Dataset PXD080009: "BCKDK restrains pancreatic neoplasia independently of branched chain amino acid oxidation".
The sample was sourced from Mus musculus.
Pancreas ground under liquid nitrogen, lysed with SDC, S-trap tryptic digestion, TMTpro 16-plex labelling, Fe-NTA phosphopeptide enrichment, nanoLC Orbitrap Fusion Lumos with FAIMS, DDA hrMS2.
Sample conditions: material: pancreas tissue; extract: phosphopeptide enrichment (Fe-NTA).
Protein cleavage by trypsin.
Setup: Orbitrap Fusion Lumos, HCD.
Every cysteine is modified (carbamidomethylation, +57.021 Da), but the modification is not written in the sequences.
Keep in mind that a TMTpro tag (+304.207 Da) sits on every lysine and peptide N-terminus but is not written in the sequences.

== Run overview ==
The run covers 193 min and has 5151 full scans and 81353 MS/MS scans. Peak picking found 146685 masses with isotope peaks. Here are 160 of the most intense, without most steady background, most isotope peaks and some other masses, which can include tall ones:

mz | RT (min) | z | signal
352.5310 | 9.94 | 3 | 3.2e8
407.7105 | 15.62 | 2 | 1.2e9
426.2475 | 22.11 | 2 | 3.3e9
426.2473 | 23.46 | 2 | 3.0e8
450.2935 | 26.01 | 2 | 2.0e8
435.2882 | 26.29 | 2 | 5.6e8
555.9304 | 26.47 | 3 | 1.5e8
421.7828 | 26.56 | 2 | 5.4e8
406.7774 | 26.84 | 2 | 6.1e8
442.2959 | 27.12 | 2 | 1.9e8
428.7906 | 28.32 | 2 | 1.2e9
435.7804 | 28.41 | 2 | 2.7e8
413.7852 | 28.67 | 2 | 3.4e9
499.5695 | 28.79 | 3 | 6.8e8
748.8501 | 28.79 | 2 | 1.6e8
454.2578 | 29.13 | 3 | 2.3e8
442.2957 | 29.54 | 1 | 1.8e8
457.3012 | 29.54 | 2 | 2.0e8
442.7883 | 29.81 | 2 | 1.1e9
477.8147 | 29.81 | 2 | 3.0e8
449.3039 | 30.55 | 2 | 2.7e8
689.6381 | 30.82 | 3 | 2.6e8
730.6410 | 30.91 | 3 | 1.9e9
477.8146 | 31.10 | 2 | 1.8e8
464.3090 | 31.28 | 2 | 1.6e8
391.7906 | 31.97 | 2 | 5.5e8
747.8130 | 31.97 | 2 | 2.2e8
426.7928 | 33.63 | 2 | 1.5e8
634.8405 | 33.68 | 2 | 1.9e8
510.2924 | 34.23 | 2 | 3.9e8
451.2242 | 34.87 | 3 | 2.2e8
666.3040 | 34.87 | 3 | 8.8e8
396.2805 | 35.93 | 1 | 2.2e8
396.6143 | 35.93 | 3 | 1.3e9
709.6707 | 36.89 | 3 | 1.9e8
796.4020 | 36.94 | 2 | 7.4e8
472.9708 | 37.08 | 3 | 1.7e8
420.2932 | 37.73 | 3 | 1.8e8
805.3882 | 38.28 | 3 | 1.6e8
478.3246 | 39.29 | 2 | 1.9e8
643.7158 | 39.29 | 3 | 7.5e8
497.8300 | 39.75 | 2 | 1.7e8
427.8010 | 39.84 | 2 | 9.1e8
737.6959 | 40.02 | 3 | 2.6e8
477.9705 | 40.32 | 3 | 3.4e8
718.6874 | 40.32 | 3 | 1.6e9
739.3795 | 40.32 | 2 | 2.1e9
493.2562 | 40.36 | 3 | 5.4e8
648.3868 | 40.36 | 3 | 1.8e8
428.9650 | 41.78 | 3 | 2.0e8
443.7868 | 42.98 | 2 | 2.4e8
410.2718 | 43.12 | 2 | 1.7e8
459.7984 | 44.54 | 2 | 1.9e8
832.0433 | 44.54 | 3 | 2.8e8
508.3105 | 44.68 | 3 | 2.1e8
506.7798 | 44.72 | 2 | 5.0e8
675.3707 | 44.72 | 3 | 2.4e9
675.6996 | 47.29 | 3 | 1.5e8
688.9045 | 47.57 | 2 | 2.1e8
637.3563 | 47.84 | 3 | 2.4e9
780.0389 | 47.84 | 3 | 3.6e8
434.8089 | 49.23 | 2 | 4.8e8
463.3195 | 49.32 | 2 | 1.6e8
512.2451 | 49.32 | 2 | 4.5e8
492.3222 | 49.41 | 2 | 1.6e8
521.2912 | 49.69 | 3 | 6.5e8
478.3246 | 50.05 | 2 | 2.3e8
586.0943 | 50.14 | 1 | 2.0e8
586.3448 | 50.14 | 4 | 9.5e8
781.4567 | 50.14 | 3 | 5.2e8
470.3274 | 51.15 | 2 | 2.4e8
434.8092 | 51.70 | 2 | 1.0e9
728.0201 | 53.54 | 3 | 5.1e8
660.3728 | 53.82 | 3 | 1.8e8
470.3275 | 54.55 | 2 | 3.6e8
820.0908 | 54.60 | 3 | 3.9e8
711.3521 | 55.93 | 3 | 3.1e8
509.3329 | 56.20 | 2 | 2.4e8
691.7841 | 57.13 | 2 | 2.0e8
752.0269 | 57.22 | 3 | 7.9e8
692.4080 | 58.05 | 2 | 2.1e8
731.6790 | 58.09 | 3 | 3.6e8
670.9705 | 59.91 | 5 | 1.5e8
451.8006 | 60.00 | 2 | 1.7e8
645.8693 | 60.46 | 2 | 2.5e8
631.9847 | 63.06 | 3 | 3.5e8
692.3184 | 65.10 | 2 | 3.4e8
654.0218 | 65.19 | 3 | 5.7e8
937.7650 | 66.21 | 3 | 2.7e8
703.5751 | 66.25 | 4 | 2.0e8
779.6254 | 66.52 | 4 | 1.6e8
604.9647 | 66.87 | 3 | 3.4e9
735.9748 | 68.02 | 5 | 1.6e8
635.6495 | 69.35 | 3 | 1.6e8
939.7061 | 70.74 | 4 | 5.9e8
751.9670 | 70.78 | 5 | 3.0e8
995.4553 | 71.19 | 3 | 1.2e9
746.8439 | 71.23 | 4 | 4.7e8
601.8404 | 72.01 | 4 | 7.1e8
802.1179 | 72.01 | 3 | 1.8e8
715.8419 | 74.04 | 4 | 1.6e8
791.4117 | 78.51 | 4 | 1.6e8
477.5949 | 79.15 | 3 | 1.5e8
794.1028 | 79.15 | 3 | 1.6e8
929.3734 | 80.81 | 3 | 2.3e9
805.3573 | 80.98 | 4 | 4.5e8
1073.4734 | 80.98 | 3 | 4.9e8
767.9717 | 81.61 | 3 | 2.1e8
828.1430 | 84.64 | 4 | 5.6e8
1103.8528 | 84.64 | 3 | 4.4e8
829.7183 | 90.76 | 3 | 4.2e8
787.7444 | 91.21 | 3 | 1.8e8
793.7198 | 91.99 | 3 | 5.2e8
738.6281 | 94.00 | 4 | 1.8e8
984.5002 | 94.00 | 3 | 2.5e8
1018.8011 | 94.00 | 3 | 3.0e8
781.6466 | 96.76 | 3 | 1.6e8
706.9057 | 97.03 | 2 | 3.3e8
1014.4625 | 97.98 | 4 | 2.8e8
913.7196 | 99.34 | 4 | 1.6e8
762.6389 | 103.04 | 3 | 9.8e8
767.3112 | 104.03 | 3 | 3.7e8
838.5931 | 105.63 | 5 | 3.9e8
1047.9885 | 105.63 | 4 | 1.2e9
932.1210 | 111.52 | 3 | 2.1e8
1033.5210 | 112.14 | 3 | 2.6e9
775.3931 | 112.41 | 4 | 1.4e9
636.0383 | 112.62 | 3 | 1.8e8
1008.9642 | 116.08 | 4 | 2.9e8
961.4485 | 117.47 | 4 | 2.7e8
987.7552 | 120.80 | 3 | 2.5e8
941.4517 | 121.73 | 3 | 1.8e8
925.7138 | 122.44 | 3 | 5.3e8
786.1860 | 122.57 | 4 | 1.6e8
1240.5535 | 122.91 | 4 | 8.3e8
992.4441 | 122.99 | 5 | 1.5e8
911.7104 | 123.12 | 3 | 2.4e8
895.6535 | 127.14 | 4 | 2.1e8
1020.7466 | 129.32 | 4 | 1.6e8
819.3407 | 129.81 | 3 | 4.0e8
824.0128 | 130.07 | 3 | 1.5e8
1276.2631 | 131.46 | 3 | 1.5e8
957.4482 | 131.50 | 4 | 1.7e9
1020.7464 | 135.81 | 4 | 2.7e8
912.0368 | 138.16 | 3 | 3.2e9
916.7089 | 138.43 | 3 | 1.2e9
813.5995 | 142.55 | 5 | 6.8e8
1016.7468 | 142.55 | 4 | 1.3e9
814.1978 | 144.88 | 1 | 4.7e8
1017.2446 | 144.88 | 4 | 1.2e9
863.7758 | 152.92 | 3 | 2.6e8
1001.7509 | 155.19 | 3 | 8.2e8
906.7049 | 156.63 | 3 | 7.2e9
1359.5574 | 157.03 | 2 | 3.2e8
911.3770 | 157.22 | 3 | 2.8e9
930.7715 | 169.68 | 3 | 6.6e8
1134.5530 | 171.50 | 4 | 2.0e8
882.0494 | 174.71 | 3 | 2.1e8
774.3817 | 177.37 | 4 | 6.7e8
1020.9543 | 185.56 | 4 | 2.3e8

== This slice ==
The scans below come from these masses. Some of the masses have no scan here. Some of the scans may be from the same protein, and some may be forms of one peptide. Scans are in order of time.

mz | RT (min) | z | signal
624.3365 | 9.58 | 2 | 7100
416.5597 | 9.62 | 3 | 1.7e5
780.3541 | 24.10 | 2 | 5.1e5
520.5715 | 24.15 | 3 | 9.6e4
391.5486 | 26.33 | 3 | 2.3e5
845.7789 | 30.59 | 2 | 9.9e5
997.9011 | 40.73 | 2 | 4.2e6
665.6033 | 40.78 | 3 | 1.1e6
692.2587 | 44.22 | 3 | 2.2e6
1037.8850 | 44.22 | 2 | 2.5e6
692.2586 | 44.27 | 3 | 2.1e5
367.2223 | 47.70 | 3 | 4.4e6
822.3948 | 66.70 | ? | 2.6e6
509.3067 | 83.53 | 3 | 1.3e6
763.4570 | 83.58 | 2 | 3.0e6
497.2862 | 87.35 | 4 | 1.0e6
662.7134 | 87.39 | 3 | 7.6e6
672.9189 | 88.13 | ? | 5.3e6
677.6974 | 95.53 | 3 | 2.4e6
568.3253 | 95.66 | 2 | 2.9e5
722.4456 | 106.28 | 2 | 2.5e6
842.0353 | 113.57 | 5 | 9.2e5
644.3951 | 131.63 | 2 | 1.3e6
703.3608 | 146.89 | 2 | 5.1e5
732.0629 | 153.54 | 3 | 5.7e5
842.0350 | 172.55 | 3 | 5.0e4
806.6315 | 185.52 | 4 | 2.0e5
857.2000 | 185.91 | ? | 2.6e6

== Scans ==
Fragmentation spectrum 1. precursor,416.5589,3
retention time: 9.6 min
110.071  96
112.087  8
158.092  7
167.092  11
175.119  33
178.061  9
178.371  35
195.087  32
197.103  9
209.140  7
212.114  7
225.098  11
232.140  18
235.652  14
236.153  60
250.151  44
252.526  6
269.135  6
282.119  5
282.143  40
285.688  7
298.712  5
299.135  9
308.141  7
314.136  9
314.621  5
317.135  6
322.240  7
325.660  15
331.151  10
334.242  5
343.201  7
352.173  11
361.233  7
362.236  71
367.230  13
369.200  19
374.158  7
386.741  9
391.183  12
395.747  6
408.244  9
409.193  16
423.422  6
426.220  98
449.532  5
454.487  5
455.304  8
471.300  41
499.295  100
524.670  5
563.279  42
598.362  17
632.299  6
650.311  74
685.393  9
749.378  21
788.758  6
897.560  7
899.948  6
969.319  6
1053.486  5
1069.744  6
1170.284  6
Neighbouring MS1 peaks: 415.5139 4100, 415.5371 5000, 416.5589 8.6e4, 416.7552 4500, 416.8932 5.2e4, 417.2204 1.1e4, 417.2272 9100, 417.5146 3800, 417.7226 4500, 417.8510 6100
Proposed peptide: GHVSHGHGR
Confidence: near certain
Source protein: Large ribosomal subunit protein uL15 (Rpl27a, P14115)
Ion assignments: {"imm H": 110.071, "imm R-NH3": 112.087, "y1-NH3": 158.092, "internal HG-CO": 167.092, "y1": 175.119, "internal HG": 195.087, "internal SH-CO": 197.103, "internal SH": 225.098, "y2": 232.140, "b2 2+": 250.151, "internal SHG": 282.119, "y5 2+": 282.143, "y6 2+": 325.660, "a1": 334.242, "b4 2+": 343.201, "y3-NH3": 352.173, "b1": 362.236, "y3": 369.200, "y4-NH3": 409.193, "y4": 426.220, "a2": 471.300, "b2": 499.295, "y5": 563.279, "b3": 598.362, "y6-H2O": 632.299, "y6": 650.311, "b4": 685.393, "y7": 749.378}

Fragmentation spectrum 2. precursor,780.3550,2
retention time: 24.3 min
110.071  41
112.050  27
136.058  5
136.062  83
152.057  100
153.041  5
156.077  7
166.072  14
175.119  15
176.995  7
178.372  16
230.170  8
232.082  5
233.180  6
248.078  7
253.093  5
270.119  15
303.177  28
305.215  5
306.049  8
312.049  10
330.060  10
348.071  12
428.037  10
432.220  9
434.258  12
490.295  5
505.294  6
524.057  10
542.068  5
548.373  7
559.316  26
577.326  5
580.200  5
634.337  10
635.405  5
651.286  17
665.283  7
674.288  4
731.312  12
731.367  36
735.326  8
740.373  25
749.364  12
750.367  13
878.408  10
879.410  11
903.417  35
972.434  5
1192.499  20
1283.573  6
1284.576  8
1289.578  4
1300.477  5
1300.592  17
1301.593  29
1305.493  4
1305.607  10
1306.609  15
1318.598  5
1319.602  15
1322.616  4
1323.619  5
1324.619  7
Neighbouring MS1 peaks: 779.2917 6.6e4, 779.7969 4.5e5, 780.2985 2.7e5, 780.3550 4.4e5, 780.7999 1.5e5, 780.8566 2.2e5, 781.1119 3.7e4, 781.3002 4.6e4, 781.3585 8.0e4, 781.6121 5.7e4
Proposed peptide: GQS[+79.9663]PASSEEQR
Confidence: near certain
Source protein: DNA-directed RNA polymerase II subunit GRINL1A (Polr2m, Q6P6I6)
Ion assignments: {"y1": 175.119, "y2": 303.177, "whole tag": 305.215, "y3": 432.220, "b2": 490.295, "b3-H3PO4": 559.316, "precursor-H3PO4 2+": 731.367, "y6": 735.326, "y8": 903.417, "y9-H3PO4": 972.434}

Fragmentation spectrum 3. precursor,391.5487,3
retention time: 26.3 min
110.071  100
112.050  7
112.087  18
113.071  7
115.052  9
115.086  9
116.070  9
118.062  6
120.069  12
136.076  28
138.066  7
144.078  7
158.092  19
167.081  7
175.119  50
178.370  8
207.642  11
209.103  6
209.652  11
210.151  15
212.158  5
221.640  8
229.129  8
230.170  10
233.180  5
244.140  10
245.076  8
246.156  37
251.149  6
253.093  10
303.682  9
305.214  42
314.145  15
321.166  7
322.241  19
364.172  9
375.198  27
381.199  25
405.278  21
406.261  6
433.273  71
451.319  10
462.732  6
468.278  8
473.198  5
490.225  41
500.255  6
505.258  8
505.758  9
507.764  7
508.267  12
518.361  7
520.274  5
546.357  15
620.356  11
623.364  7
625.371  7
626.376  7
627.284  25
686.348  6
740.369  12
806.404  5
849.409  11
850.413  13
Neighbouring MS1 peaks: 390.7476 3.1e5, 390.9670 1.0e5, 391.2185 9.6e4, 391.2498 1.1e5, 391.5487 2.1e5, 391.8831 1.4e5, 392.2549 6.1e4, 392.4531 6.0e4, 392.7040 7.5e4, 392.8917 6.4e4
Proposed peptide: QLHDEAR
Confidence: near certain
Source protein: Vinculin (Vcl, Q64727)
Ion assignments: {"imm H": 110.071, "imm R-NH3": 112.087, "y1-NH3": 158.092, "y1": 175.119, "y2-NH3": 229.129, "internal DE": 245.076, "y2": 246.156, "internal LH": 251.149, "internal HD": 253.093, "whole tag": 305.214, "y5 2+": 314.145, "y3": 375.198, "a1": 405.278, "b1": 433.273, "y4-NH3": 473.198, "y4": 490.225, "a2": 518.361, "b2": 546.357, "y5": 627.284, "y6": 740.369}

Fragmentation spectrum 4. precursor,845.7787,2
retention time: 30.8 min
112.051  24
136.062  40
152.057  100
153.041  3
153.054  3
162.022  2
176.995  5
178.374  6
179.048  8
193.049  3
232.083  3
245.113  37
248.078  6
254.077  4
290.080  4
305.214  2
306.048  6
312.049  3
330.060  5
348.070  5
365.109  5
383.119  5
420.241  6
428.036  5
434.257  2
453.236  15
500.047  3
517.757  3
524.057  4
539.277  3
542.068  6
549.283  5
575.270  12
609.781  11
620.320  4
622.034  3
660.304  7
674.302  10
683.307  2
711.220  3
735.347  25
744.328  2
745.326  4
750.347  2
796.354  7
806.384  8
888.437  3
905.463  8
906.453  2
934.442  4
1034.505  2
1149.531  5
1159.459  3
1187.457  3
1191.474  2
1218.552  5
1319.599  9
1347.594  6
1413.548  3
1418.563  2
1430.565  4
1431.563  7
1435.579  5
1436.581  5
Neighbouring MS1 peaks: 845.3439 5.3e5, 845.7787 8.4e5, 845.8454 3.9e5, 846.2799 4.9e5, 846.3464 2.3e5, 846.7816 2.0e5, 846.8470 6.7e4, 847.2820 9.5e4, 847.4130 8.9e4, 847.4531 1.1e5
Proposed peptide: DEADAQS[+79.9663]S[+79.9663]DEC
Confidence: very likely
Source protein: DNA-directed RNA polymerase II subunit GRINL1A (Polr2m, Q6P6I6)
Ion assignments: {"y1": 179.048, "y2-H2O": 290.080, "whole tag": 305.214, "b1": 420.241, "b2": 549.283, "b3": 620.320, "b4": 735.347, "b5": 806.384, "a6": 906.453, "b6": 934.442}

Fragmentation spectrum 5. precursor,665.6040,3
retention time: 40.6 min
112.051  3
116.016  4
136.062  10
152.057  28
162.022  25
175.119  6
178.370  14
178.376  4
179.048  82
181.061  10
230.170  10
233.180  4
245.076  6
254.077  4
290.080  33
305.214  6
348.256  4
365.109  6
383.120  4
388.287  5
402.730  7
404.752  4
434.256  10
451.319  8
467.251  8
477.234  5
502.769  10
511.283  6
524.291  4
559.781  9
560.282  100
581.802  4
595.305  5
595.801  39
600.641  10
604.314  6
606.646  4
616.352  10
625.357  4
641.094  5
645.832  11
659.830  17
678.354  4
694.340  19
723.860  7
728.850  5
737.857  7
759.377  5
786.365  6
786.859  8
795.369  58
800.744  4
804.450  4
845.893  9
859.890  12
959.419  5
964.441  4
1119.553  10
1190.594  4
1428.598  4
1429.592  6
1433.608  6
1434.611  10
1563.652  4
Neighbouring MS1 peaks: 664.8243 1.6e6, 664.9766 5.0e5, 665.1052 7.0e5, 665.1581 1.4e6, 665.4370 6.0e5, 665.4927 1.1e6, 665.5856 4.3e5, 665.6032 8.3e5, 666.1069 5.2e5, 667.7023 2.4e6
Proposed peptide: EVRDEADAQS[+79.9663]SDEC
Confidence: very likely
Lower-ranked matches: EVRDEADAQSS[+79.9663]DEC [long shot]
Too few site-determining ions to place the modification firmly.
Source protein: DNA-directed RNA polymerase II subunit GRINL1A (Polr2m, Q6P6I6)
Ion assignments, taking the likeliest candidate: {"y1": 179.048, "internal DE": 245.076, "y2-H2O": 290.080, "whole tag": 305.214, "b4 2+": 402.730, "b1": 434.256, "b5 2+": 467.251, "b6 2+": 502.769, "b7 2+": 560.282, "b8 2+": 595.801, "b9 2+": 659.830, "b10-H3PO4 2+": 694.340, "b11-H3PO4 2+": 737.857, "b12-H3PO4 2+": 795.369, "b4": 804.450, "b13-H3PO4 2+": 859.890, "b7": 1119.553, "b8": 1190.594}

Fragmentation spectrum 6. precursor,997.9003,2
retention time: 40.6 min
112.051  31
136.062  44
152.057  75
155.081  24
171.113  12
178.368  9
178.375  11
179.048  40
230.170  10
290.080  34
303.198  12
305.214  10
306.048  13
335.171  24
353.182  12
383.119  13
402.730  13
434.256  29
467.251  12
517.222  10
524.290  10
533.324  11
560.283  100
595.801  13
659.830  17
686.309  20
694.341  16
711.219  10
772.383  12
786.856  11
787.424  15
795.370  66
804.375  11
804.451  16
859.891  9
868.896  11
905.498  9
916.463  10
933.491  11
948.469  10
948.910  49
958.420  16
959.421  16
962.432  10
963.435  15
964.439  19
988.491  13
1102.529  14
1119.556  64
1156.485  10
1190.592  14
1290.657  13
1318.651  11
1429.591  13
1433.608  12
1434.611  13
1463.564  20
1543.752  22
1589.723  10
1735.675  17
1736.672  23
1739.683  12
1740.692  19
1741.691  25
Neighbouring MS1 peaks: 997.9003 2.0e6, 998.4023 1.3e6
The same neutral mass as scan 5, in a different charge state and at about the same time. Recurring here: scan 5's b1, b4, b7, b7 2+, b8, b8 2+, b9 2+ and y1.
Proposed peptide: EVRDEADAQS[+79.9663]SDEC
Confidence: very likely
Lower-ranked matches: EVRDEADAQSS[+79.9663]DEC [long shot]
Too few site-determining ions to place the modification firmly.
Source protein: DNA-directed RNA polymerase II subunit GRINL1A (Polr2m, Q6P6I6)
Ion assignments, taking the likeliest candidate: {"y1": 179.048, "y2-H2O": 290.080, "whole tag": 305.214, "b1": 434.256, "b2": 533.324, "b7 2+": 560.283, "b8 2+": 595.801, "b9 2+": 659.830, "b10-H3PO4 2+": 694.341, "b4-NH3": 787.424, "b12-H3PO4 2+": 795.370, "b4": 804.451, "b13-H3PO4 2+": 859.891, "a5": 905.498, "b5-NH3": 916.463, "b5": 933.491, "precursor-H3PO4 2+": 948.910, "b7-NH3": 1102.529, "b7": 1119.556, "b8": 1190.592, "a9": 1290.657, "b9": 1318.651, "y13-H3PO4": 1463.564, "b12-H3PO4": 1589.723}

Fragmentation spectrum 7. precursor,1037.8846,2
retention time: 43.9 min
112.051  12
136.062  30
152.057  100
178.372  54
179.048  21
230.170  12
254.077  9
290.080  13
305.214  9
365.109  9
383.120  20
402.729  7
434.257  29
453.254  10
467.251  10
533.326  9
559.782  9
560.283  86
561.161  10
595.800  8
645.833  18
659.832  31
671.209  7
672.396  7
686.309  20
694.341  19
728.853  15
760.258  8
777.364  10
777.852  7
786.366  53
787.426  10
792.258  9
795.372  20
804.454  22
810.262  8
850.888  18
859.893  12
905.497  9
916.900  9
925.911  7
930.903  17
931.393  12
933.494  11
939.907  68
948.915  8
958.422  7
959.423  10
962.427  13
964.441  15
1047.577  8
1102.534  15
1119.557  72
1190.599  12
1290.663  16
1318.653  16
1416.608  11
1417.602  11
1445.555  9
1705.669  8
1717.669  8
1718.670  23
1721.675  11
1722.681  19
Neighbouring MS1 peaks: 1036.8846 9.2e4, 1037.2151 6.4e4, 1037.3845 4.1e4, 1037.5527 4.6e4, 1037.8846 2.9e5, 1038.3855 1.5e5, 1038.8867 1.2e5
Relative to scan 5, this peptide measures about 79.96 Da heavier. Recurring here: scan 5's b1, b4, b7, b7 2+, b8, b8 2+, b9 2+ and y1.
Proposed peptide: EVRDEADAQS[+79.9663]S[+79.9663]DEC
Confidence: near certain
Source protein: DNA-directed RNA polymerase II subunit GRINL1A (Polr2m, Q6P6I6)
Ion assignments: {"y1": 179.048, "y2-H2O": 290.080, "whole tag": 305.214, "b1": 434.257, "b2": 533.326, "b7 2+": 560.283, "b8 2+": 595.800, "b9 2+": 659.832, "b3-NH3": 672.396, "b10-H3PO4 2+": 694.341, "b4-NH3": 787.426, "b4": 804.454, "a5": 905.497, "b5": 933.494, "b7-NH3": 1102.534, "b7": 1119.557, "b8": 1190.599, "a9": 1290.663, "b9": 1318.653}

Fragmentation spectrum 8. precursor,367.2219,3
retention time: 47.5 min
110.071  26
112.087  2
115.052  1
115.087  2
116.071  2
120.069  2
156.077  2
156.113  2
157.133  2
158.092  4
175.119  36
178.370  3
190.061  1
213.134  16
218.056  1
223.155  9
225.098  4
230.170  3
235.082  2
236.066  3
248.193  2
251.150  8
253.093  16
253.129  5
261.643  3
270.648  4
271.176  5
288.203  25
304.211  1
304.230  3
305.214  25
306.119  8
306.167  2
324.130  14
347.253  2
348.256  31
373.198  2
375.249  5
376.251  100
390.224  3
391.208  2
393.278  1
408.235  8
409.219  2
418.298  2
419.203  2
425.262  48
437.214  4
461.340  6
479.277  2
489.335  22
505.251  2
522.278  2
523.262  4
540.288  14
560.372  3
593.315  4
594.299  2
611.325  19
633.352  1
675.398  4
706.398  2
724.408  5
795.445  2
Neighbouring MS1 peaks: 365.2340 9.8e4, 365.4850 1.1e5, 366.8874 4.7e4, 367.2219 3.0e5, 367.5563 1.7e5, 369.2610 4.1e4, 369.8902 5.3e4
Proposed peptide: AIADHIR
Confidence: near certain
Source protein: Malate dehydrogenase, cytoplasmic (Mdh1, P14152)
Ion assignments: {"imm H": 110.071, "imm R-NH3": 112.087, "y1-NH3": 158.092, "y1": 175.119, "y3 2+": 213.134, "internal HI-CO": 223.155, "internal DH-CO": 225.098, "internal HI": 251.150, "internal DH": 253.093, "y4-H2O 2+": 261.643, "y4 2+": 270.648, "y2-NH3": 271.176, "y2": 288.203, "whole tag": 305.214, "y5 2+": 306.167, "internal ADH": 324.130, "a1": 348.256, "b1": 376.251, "y3-NH3": 408.235, "y3": 425.262, "internal IADH": 437.214, "a2": 461.340, "b2": 489.335, "y4-H2O": 522.278, "y4-NH3": 523.262, "y4": 540.288, "b3": 560.372, "y5-H2O": 593.315, "y5-NH3": 594.299, "y5": 611.325, "b4": 675.398, "y6-H2O": 706.398, "y6": 724.408}

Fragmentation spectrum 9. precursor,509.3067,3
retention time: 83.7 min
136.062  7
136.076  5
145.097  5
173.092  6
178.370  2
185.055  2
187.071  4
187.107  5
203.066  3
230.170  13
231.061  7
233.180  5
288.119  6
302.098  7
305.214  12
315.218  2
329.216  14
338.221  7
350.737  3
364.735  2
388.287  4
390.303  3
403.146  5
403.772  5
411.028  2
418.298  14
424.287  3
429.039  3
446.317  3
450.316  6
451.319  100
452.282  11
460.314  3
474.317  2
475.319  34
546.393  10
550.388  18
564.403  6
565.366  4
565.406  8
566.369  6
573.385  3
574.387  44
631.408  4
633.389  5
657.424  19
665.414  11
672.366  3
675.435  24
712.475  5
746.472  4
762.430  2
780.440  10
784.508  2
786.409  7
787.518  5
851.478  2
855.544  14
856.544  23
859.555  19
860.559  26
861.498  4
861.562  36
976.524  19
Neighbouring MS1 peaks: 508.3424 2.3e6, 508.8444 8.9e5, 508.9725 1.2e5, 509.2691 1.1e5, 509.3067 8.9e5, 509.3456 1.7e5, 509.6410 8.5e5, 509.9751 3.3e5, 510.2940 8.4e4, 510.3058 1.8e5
Proposed peptide: LGVTADDVK
Confidence: near certain
Source protein: Malate dehydrogenase, cytoplasmic (Mdh1, P14152)
Ion assignments: {"internal TA-CO": 145.097, "internal TA": 173.092, "internal AD": 187.071, "internal DD-CO": 203.066, "internal DD": 231.061, "internal TAD": 288.119, "internal ADD": 302.098, "whole tag": 305.214, "a1": 390.303, "internal TADD": 403.146, "b1": 418.298, "y1": 451.319, "b2": 475.319, "a3": 546.393, "y2": 550.388, "b3": 574.387, "b4-H2O": 657.424, "y3": 665.414, "b4": 675.435, "b5": 746.472, "y4-H2O": 762.430, "y4": 780.440, "y5": 851.478, "b6": 861.498, "b7": 976.524}

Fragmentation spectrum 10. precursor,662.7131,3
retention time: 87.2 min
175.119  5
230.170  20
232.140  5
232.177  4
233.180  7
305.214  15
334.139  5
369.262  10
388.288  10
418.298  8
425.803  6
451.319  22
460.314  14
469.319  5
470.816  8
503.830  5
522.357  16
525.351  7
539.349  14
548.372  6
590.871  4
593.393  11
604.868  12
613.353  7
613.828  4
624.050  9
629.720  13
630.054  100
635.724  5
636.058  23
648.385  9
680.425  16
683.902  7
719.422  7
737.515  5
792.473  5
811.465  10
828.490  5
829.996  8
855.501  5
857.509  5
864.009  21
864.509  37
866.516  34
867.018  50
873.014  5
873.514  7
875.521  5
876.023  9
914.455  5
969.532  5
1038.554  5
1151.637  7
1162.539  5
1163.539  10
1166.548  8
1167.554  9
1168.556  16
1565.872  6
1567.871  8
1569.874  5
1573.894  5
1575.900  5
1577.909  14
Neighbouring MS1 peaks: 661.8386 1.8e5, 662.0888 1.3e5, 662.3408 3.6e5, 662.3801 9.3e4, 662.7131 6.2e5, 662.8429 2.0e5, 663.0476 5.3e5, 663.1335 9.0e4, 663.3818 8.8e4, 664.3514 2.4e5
Proposed peptide: KLS[+79.9663]SAMSAAK
Confidence: very likely
Lower-ranked matches: KLSS[+79.9663]AMSAAK [long shot]
Too few site-determining ions to place the modification firmly.
Source protein: Malate dehydrogenase, cytoplasmic (Mdh1, P14152)
Ion assignments, taking the likeliest candidate: {"whole tag": 305.214, "b1 2+": 369.262, "b2 2+": 425.803, "y1": 451.319, "b3-H3PO4 2+": 460.314, "b4-H3PO4 2+": 503.830, "y2": 522.357, "b5-H3PO4 2+": 539.349, "y3": 593.393, "b6-H3PO4 2+": 604.868, "precursor-H3PO4 3+": 630.054, "b7-H3PO4 2+": 648.385, "y4": 680.425, "b8-H3PO4 2+": 683.902, "b9-H3PO4 2+": 719.422, "b1": 737.515, "y5": 811.465, "y7": 969.532, "y8-H3PO4": 1038.554, "y9-H3PO4": 1151.637}

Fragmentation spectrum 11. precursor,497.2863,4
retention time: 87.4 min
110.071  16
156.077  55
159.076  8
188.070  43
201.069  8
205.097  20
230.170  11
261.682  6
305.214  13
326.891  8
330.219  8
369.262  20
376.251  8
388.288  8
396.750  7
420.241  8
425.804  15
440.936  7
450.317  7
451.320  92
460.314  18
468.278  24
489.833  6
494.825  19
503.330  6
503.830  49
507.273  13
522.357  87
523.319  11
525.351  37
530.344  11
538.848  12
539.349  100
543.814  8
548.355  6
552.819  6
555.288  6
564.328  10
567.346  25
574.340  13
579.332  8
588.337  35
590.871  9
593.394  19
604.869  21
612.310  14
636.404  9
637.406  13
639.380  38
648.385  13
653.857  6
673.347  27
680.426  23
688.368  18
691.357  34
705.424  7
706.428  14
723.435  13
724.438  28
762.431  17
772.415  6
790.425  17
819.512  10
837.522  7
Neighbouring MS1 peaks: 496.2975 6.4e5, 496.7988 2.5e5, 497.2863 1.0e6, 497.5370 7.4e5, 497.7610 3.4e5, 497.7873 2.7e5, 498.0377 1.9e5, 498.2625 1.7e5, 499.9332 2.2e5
The same neutral mass as scan 10, at another charge and at about the same time. The peaks in common include that scan's b1 2+, b2 2+, y1, y2, y3 and y4.
Proposed peptide: KLS[+79.9663]SAMSAAK
Confidence: very likely
Lower-ranked matches: KLSS[+79.9663]AMSAAK [long shot]
Too few site-determining ions to place the modification firmly.
Source protein: Malate dehydrogenase, cytoplasmic (Mdh1, P14152)
Ion assignments, taking the likeliest candidate: {"internal SA": 159.076, "y2 2+": 261.682, "whole tag": 305.214, "b1 2+": 369.262, "b2 2+": 425.804, "y1": 451.320, "b3-H3PO4 2+": 460.314, "b4-H3PO4 2+": 503.830, "y2": 522.357, "b5-H3PO4 2+": 539.349, "b4-H2O 2+": 543.814, "b4 2+": 552.819, "b5-H2O 2+": 579.332, "b5 2+": 588.337, "y3": 593.394, "b6-H3PO4 2+": 604.869, "b7-H3PO4 2+": 648.385, "b6 2+": 653.857, "y4": 680.426, "b7-H2O 2+": 688.368}

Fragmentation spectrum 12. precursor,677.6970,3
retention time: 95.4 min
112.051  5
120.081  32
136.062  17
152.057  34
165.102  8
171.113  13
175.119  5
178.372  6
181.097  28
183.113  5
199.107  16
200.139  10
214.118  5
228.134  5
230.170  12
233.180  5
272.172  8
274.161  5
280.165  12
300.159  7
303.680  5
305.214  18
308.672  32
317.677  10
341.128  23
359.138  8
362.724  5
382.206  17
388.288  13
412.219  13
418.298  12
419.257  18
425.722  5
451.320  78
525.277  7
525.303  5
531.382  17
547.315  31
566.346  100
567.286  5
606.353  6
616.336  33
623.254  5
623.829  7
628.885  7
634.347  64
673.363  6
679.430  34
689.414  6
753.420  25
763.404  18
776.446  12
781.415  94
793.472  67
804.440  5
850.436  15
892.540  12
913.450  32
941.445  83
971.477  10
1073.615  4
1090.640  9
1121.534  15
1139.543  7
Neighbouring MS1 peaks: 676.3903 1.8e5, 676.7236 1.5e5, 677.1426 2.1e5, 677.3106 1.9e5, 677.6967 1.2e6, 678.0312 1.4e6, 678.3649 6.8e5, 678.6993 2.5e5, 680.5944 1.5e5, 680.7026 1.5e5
Proposed peptide: NQSFCPTVNLDK
Confidence: near certain
Source protein: Large ribosomal subunit protein uL15 (Rpl27a, P14115)
Ion assignments: {"imm F": 120.081, "internal PT-CO": 171.113, "internal PT-H2O": 181.097, "internal PT": 199.107, "internal NL-CO": 200.139, "internal VN": 214.118, "internal NL": 228.134, "whole tag": 305.214, "internal CPT-H2O": 341.128, "internal CPT": 359.138, "internal PTVN": 412.219, "b1": 419.257, "y1": 451.320, "internal PTVNL": 525.303, "b2": 547.315, "y2": 566.346, "a3": 606.353, "b3-H2O": 616.336, "b3": 634.347, "y3": 679.430, "a4": 753.420, "b4-H2O": 763.404, "y4-NH3": 776.446, "b4": 781.415, "y4": 793.472, "y5": 892.540, "a5": 913.450, "b5": 941.445, "y7-NH3": 1073.615, "y7": 1090.640, "b7-H2O": 1121.534, "b7": 1139.543}

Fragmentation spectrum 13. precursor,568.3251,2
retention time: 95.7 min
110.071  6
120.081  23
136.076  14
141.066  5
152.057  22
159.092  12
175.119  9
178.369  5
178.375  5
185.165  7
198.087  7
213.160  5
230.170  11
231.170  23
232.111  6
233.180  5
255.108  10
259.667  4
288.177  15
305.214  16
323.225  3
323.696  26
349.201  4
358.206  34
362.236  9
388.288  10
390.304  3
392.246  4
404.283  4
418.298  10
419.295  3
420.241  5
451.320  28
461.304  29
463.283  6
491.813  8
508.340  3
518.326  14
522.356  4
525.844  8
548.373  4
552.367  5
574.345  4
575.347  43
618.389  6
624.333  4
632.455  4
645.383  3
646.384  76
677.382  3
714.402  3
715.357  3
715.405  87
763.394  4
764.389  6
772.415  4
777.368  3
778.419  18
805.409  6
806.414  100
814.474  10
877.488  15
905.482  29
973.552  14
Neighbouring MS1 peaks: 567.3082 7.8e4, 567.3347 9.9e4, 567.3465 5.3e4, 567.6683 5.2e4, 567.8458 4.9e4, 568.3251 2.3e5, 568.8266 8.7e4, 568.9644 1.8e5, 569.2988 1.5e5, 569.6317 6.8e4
Proposed peptide: GVGGACVLV
Confidence: near certain
Source protein: Large ribosomal subunit protein uL15 (Rpl27a, P14115)
Ion assignments: {"y2-H2O": 213.160, "y2": 231.170, "whole tag": 305.214, "b1": 362.236, "b2": 461.304, "b3": 518.326, "b4": 575.347, "a5": 618.389, "b5": 646.384, "a6": 778.419, "b6": 806.414, "a7": 877.488, "b7": 905.482}

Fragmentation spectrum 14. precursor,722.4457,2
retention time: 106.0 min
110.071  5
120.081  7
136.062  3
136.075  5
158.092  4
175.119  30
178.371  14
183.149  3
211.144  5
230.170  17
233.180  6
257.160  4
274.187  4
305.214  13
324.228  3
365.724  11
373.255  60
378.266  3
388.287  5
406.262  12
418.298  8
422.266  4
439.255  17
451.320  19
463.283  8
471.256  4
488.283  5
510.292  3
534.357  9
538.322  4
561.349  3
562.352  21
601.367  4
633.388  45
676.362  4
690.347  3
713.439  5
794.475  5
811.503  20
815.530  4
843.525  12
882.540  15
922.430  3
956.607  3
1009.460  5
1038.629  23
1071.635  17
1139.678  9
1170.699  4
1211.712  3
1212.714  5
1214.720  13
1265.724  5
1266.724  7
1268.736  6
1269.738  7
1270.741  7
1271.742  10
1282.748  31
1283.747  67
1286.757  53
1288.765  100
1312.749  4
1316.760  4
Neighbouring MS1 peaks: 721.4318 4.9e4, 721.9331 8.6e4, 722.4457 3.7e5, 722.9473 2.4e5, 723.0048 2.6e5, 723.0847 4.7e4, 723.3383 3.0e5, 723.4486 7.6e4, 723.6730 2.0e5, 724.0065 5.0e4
Proposed peptide: TGVAPIIDVVR
Confidence: near certain
Source protein: Large ribosomal subunit protein uL15 (Rpl27a, P14115)
Ion assignments: {"y1-NH3": 158.092, "y1": 175.119, "y2-NH3": 257.160, "y2": 274.187, "whole tag": 305.214, "internal PII": 324.228, "y3": 373.255, "a1": 378.266, "b1": 406.262, "internal PIID": 439.255, "b2": 463.283, "y4-NH3": 471.256, "y4": 488.283, "a3": 534.357, "internal PIIDV": 538.322, "b3": 562.352, "y5": 601.367, "b4": 633.388, "precursor-H2O 2+": 713.439, "y7-NH3": 794.475, "y7": 811.503, "a6": 815.530, "b6": 843.525, "y8": 882.540, "b7": 956.607, "y10": 1038.629, "b8": 1071.635, "b9": 1170.699}

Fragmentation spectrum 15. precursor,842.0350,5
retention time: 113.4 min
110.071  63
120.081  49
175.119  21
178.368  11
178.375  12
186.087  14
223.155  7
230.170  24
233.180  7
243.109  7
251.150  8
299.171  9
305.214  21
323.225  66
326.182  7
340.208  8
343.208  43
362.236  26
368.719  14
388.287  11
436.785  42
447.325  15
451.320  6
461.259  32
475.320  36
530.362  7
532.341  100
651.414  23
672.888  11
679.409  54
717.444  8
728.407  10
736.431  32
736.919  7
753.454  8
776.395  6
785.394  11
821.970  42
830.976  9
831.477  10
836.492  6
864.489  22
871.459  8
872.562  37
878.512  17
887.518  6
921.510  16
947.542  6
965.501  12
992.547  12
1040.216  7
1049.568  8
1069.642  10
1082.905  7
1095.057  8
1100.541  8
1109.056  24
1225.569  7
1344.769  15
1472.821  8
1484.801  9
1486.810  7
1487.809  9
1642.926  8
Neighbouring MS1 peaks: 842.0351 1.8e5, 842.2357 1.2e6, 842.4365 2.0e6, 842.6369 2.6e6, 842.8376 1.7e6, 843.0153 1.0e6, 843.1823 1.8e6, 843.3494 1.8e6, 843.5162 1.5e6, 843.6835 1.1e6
Proposed peptide: LGLEDLERIEIGPEPT[+79.9663]LFGKPKFS[+79.9663]CMR via the M+1 peak
Confidence: long shot
Source protein: Phosphatidylinositide phosphatase SAC2 (Inpp5f, Q8CDA1), if the peptide is right
Ion assignments: {"imm F": 120.081, "y1": 175.119, "whole tag": 305.214, "a2": 447.325, "b2": 475.320, "b4": 717.444, "b10-NH3 2+": 728.407, "b10 2+": 736.919, "b12 2+": 821.970, "y8 2+": 871.459, "b10": 1472.821, "b12": 1642.926}

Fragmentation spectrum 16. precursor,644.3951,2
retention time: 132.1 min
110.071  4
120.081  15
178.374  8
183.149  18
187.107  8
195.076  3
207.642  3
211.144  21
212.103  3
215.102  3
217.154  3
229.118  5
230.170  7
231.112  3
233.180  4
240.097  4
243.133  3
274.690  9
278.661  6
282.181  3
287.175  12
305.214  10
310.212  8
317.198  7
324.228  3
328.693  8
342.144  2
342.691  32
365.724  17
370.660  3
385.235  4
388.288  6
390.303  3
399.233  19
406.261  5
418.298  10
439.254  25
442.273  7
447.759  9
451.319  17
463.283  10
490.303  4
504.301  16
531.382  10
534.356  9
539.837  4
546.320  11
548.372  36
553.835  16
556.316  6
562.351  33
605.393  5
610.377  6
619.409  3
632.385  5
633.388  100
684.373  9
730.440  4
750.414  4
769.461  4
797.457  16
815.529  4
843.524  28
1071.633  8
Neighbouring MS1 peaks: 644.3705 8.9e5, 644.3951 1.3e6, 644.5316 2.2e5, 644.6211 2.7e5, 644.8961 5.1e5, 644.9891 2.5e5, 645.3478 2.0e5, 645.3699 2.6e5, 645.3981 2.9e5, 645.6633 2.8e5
Compared with scan 14, the neutral mass is about 156.10 Da lighter. Recurring here: that scan's b1, b2, b3, b4, b6 and b8. Moved by the same mass: scan 14's y3 to 217.154 (y2 here).
Proposed peptide: TGVAPIIDVV
Confidence: near certain
Source protein: Large ribosomal subunit protein uL15 (Rpl27a, P14115)
Ion assignments: {"y2": 217.154, "internal API": 282.181, "whole tag": 305.214, "internal PII": 324.228, "b1": 406.261, "internal PIID": 439.254, "b2": 463.283, "a3": 534.356, "b3": 562.351, "a4": 605.393, "b4": 633.388, "b5": 730.440, "a6": 815.529, "b6": 843.524, "b8": 1071.633}

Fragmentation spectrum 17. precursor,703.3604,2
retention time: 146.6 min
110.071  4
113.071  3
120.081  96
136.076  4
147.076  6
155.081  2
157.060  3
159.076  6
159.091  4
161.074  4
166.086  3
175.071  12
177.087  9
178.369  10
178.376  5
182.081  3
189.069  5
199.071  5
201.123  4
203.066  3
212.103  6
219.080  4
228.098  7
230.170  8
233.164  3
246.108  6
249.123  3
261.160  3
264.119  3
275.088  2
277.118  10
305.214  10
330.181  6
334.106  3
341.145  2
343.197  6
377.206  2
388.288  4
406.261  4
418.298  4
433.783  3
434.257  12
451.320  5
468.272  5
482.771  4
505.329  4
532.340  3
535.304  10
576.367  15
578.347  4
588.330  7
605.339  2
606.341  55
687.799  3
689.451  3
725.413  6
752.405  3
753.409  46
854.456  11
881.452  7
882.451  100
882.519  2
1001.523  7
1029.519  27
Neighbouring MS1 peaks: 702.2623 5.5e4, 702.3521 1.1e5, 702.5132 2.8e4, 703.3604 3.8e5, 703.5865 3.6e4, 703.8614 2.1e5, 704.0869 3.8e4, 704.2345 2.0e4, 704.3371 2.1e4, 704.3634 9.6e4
Proposed peptide: ETAFEFLSSA
Confidence: near certain
Source protein: Malate dehydrogenase, cytoplasmic (Mdh1, P14152)
Ion assignments: {"imm F": 120.081, "internal SS-CO": 147.076, "internal SS-H2O": 157.060, "y2-H2O": 159.076, "internal SS": 175.071, "y2": 177.087, "internal LS": 201.123, "internal FL-CO": 233.164, "y3-H2O": 246.108, "internal FE-CO": 249.123, "internal FL": 261.160, "y3": 264.119, "internal FE": 277.118, "whole tag": 305.214, "y4": 377.206, "a1": 406.261, "b1": 434.257, "b2": 535.304, "a3": 578.347, "b3-H2O": 588.330, "b3": 606.341, "a4": 725.413, "b4": 753.409, "a5": 854.456, "b5": 882.451, "a6": 1001.523, "b6": 1029.519}

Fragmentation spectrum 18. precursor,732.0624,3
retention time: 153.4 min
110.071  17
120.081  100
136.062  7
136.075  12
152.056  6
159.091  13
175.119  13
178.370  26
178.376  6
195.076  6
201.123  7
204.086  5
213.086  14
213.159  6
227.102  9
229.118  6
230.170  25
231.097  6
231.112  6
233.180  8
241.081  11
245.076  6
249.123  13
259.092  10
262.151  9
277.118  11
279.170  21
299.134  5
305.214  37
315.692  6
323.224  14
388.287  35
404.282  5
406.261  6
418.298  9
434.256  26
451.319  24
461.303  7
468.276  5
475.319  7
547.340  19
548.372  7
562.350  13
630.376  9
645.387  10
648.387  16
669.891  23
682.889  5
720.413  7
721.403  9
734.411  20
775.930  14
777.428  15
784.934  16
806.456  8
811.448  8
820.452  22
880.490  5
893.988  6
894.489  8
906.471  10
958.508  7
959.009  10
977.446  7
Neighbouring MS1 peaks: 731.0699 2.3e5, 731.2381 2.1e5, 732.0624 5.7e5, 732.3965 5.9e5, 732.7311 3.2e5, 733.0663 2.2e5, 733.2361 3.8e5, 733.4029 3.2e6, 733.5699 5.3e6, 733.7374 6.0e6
Proposed peptide: ELTEEKETAFEFL
Confidence: near certain
Source protein: Malate dehydrogenase, cytoplasmic (Mdh1, P14152)
Ion assignments: {"imm F": 120.081, "internal TE-H2O": 213.086, "internal TE": 231.097, "internal EE-H2O": 241.081, "internal FE-CO": 249.123, "internal EE": 259.092, "internal FE": 277.118, "y2": 279.170, "whole tag": 305.214, "a1": 406.261, "b1": 434.256, "b2": 547.340, "internal EK": 562.350, "b3-H2O": 630.376, "b3": 648.387, "b6 2+": 669.891, "b7 2+": 734.411, "b8-H2O 2+": 775.930, "b4": 777.428, "b8 2+": 784.934, "b9-H2O 2+": 811.448, "b9 2+": 820.452, "b10 2+": 893.988, "b10 2+ 13C": 894.489, "b5": 906.471, "b11 2+": 958.508, "b11 2+ 13C": 959.009}

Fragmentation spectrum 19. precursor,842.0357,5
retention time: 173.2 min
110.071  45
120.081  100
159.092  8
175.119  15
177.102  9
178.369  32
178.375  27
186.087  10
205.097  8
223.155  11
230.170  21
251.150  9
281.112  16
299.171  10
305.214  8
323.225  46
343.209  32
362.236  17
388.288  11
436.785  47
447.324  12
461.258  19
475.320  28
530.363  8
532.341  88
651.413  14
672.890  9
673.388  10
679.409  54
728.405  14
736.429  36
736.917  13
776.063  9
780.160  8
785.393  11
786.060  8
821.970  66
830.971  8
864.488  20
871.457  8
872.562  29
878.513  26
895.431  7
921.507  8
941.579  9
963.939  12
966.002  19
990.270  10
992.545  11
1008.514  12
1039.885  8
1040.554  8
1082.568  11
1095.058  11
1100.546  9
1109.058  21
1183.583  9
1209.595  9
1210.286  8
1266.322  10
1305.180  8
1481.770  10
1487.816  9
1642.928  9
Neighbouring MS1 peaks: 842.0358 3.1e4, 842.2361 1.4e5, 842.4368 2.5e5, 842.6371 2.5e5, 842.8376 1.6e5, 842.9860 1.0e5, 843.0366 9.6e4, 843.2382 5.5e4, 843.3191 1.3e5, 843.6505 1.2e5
Proposed peptide: none found

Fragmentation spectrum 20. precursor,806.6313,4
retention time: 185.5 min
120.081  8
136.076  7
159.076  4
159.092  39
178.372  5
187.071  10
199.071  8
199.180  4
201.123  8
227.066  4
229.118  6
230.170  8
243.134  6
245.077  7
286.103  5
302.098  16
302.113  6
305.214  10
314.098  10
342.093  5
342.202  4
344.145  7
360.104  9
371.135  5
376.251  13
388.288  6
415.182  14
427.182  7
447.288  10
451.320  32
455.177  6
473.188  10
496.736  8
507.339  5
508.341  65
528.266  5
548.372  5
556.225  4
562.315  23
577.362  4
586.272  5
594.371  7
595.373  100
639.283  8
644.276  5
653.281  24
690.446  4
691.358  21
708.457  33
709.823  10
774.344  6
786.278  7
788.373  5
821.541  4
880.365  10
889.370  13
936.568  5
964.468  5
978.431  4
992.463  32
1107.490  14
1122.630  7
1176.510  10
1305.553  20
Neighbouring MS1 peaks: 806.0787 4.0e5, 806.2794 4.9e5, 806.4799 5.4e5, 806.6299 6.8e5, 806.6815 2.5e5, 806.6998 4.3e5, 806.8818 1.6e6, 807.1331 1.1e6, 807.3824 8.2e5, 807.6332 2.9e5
Proposed peptide: AADEDWDS[+79.9663]ELEDDLLGEDLLSGK
Confidence: near certain
Source protein: RNA-binding protein 33 (Rbm33, Q9CXK9)
Ion assignments: {"internal AD-CO": 159.076, "imm W": 159.092, "internal AD": 187.071, "internal LS": 201.123, "internal DE-H2O": 227.066, "internal DL": 229.118, "internal EL": 243.134, "internal DE": 245.077, "internal GED": 302.098, "internal DW": 302.113, "whole tag": 305.214, "internal DED-H2O": 342.093, "internal DLL": 342.202, "internal DDL": 344.145, "internal DED": 360.104, "b1": 376.251, "internal LGED": 415.182, "b2": 447.288, "y1": 451.320, "internal LEDD": 473.188, "y2": 508.341, "b3": 562.315, "y3-H2O": 577.362, "y3": 595.373, "y4-H2O": 690.446, "b4": 691.358, "y4": 708.457, "b5-H2O": 788.373, "y5": 821.541, "y6": 936.568, "a6": 964.468, "b6": 992.463, "b7": 1107.490, "y8": 1122.630, "b8-H3PO4": 1176.510, "b9-H3PO4": 1305.553}

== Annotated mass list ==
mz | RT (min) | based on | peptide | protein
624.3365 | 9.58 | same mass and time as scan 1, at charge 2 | GHVSHGHGR | Rpl27a
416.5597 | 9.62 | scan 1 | GHVSHGHGR | Rpl27a
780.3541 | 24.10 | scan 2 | GQS[+79.9663]PASSEEQR | Polr2m
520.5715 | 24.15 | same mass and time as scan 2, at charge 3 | GQS[+79.9663]PASSEEQR | Polr2m
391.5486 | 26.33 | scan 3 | QLHDEAR | Vcl
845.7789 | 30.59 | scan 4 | DEADAQS[+79.9663]S[+79.9663]DEC | Polr2m
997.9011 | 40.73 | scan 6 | EVRDEADAQS[+79.9663]SDEC (site uncertain) | Polr2m
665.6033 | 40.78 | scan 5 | EVRDEADAQS[+79.9663]SDEC (site uncertain) | Polr2m
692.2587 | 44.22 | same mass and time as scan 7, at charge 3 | EVRDEADAQS[+79.9663]S[+79.9663]DEC | Polr2m
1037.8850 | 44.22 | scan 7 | EVRDEADAQS[+79.9663]S[+79.9663]DEC | Polr2m
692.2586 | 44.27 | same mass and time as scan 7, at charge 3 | EVRDEADAQS[+79.9663]S[+79.9663]DEC | Polr2m
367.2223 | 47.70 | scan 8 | AIADHIR | Mdh1
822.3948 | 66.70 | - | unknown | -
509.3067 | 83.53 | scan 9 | LGVTADDVK | Mdh1
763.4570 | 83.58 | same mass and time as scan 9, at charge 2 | LGVTADDVK | Mdh1
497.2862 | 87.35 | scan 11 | KLS[+79.9663]SAMSAAK (site uncertain) | Mdh1
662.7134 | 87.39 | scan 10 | KLS[+79.9663]SAMSAAK (site uncertain) | Mdh1
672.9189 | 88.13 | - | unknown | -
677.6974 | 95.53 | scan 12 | NQSFCPTVNLDK | Rpl27a
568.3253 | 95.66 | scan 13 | GVGGACVLV | Rpl27a
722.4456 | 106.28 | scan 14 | TGVAPIIDVVR | Rpl27a
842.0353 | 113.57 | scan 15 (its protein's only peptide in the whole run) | LGLEDLERIEIGPEPT[+79.9663]LFGKPKFS[+79.9663]CMR via the M+1 peak (only a guess) | Inpp5f, if the peptide is right (rests on one peptide)
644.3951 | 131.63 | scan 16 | TGVAPIIDVV | Rpl27a
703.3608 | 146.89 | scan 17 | ETAFEFLSSA | Mdh1
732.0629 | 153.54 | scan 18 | ELTEEKETAFEFL | Mdh1
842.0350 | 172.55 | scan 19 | unknown | -
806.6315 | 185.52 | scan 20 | AADEDWDS[+79.9663]ELEDDLLGEDLLSGK | Rbm33
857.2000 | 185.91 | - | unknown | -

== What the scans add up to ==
- Scans 1, 12, 13, 14 and 16: 5 peptides of Large ribosomal subunit protein uL15 (Rpl27a, P14115). These scans cover residues 13-21, 66-77, 95-105 and 139-147 of its 148 residues.
- Scans 2, 4, 5, 6 and 7: 3 peptides of DNA-directed RNA polymerase II subunit GRINL1A (Polr2m, Q6P6I6). These scans cover residues 266-276 and 353-366 of its 366 residues.
- Scans 8, 9, 10, 11, 17 and 18: 5 peptides of Malate dehydrogenase, cytoplasmic (Mdh1, P14152). These scans cover residues 171-179, 239-255 and 319-334 of its 334 residues.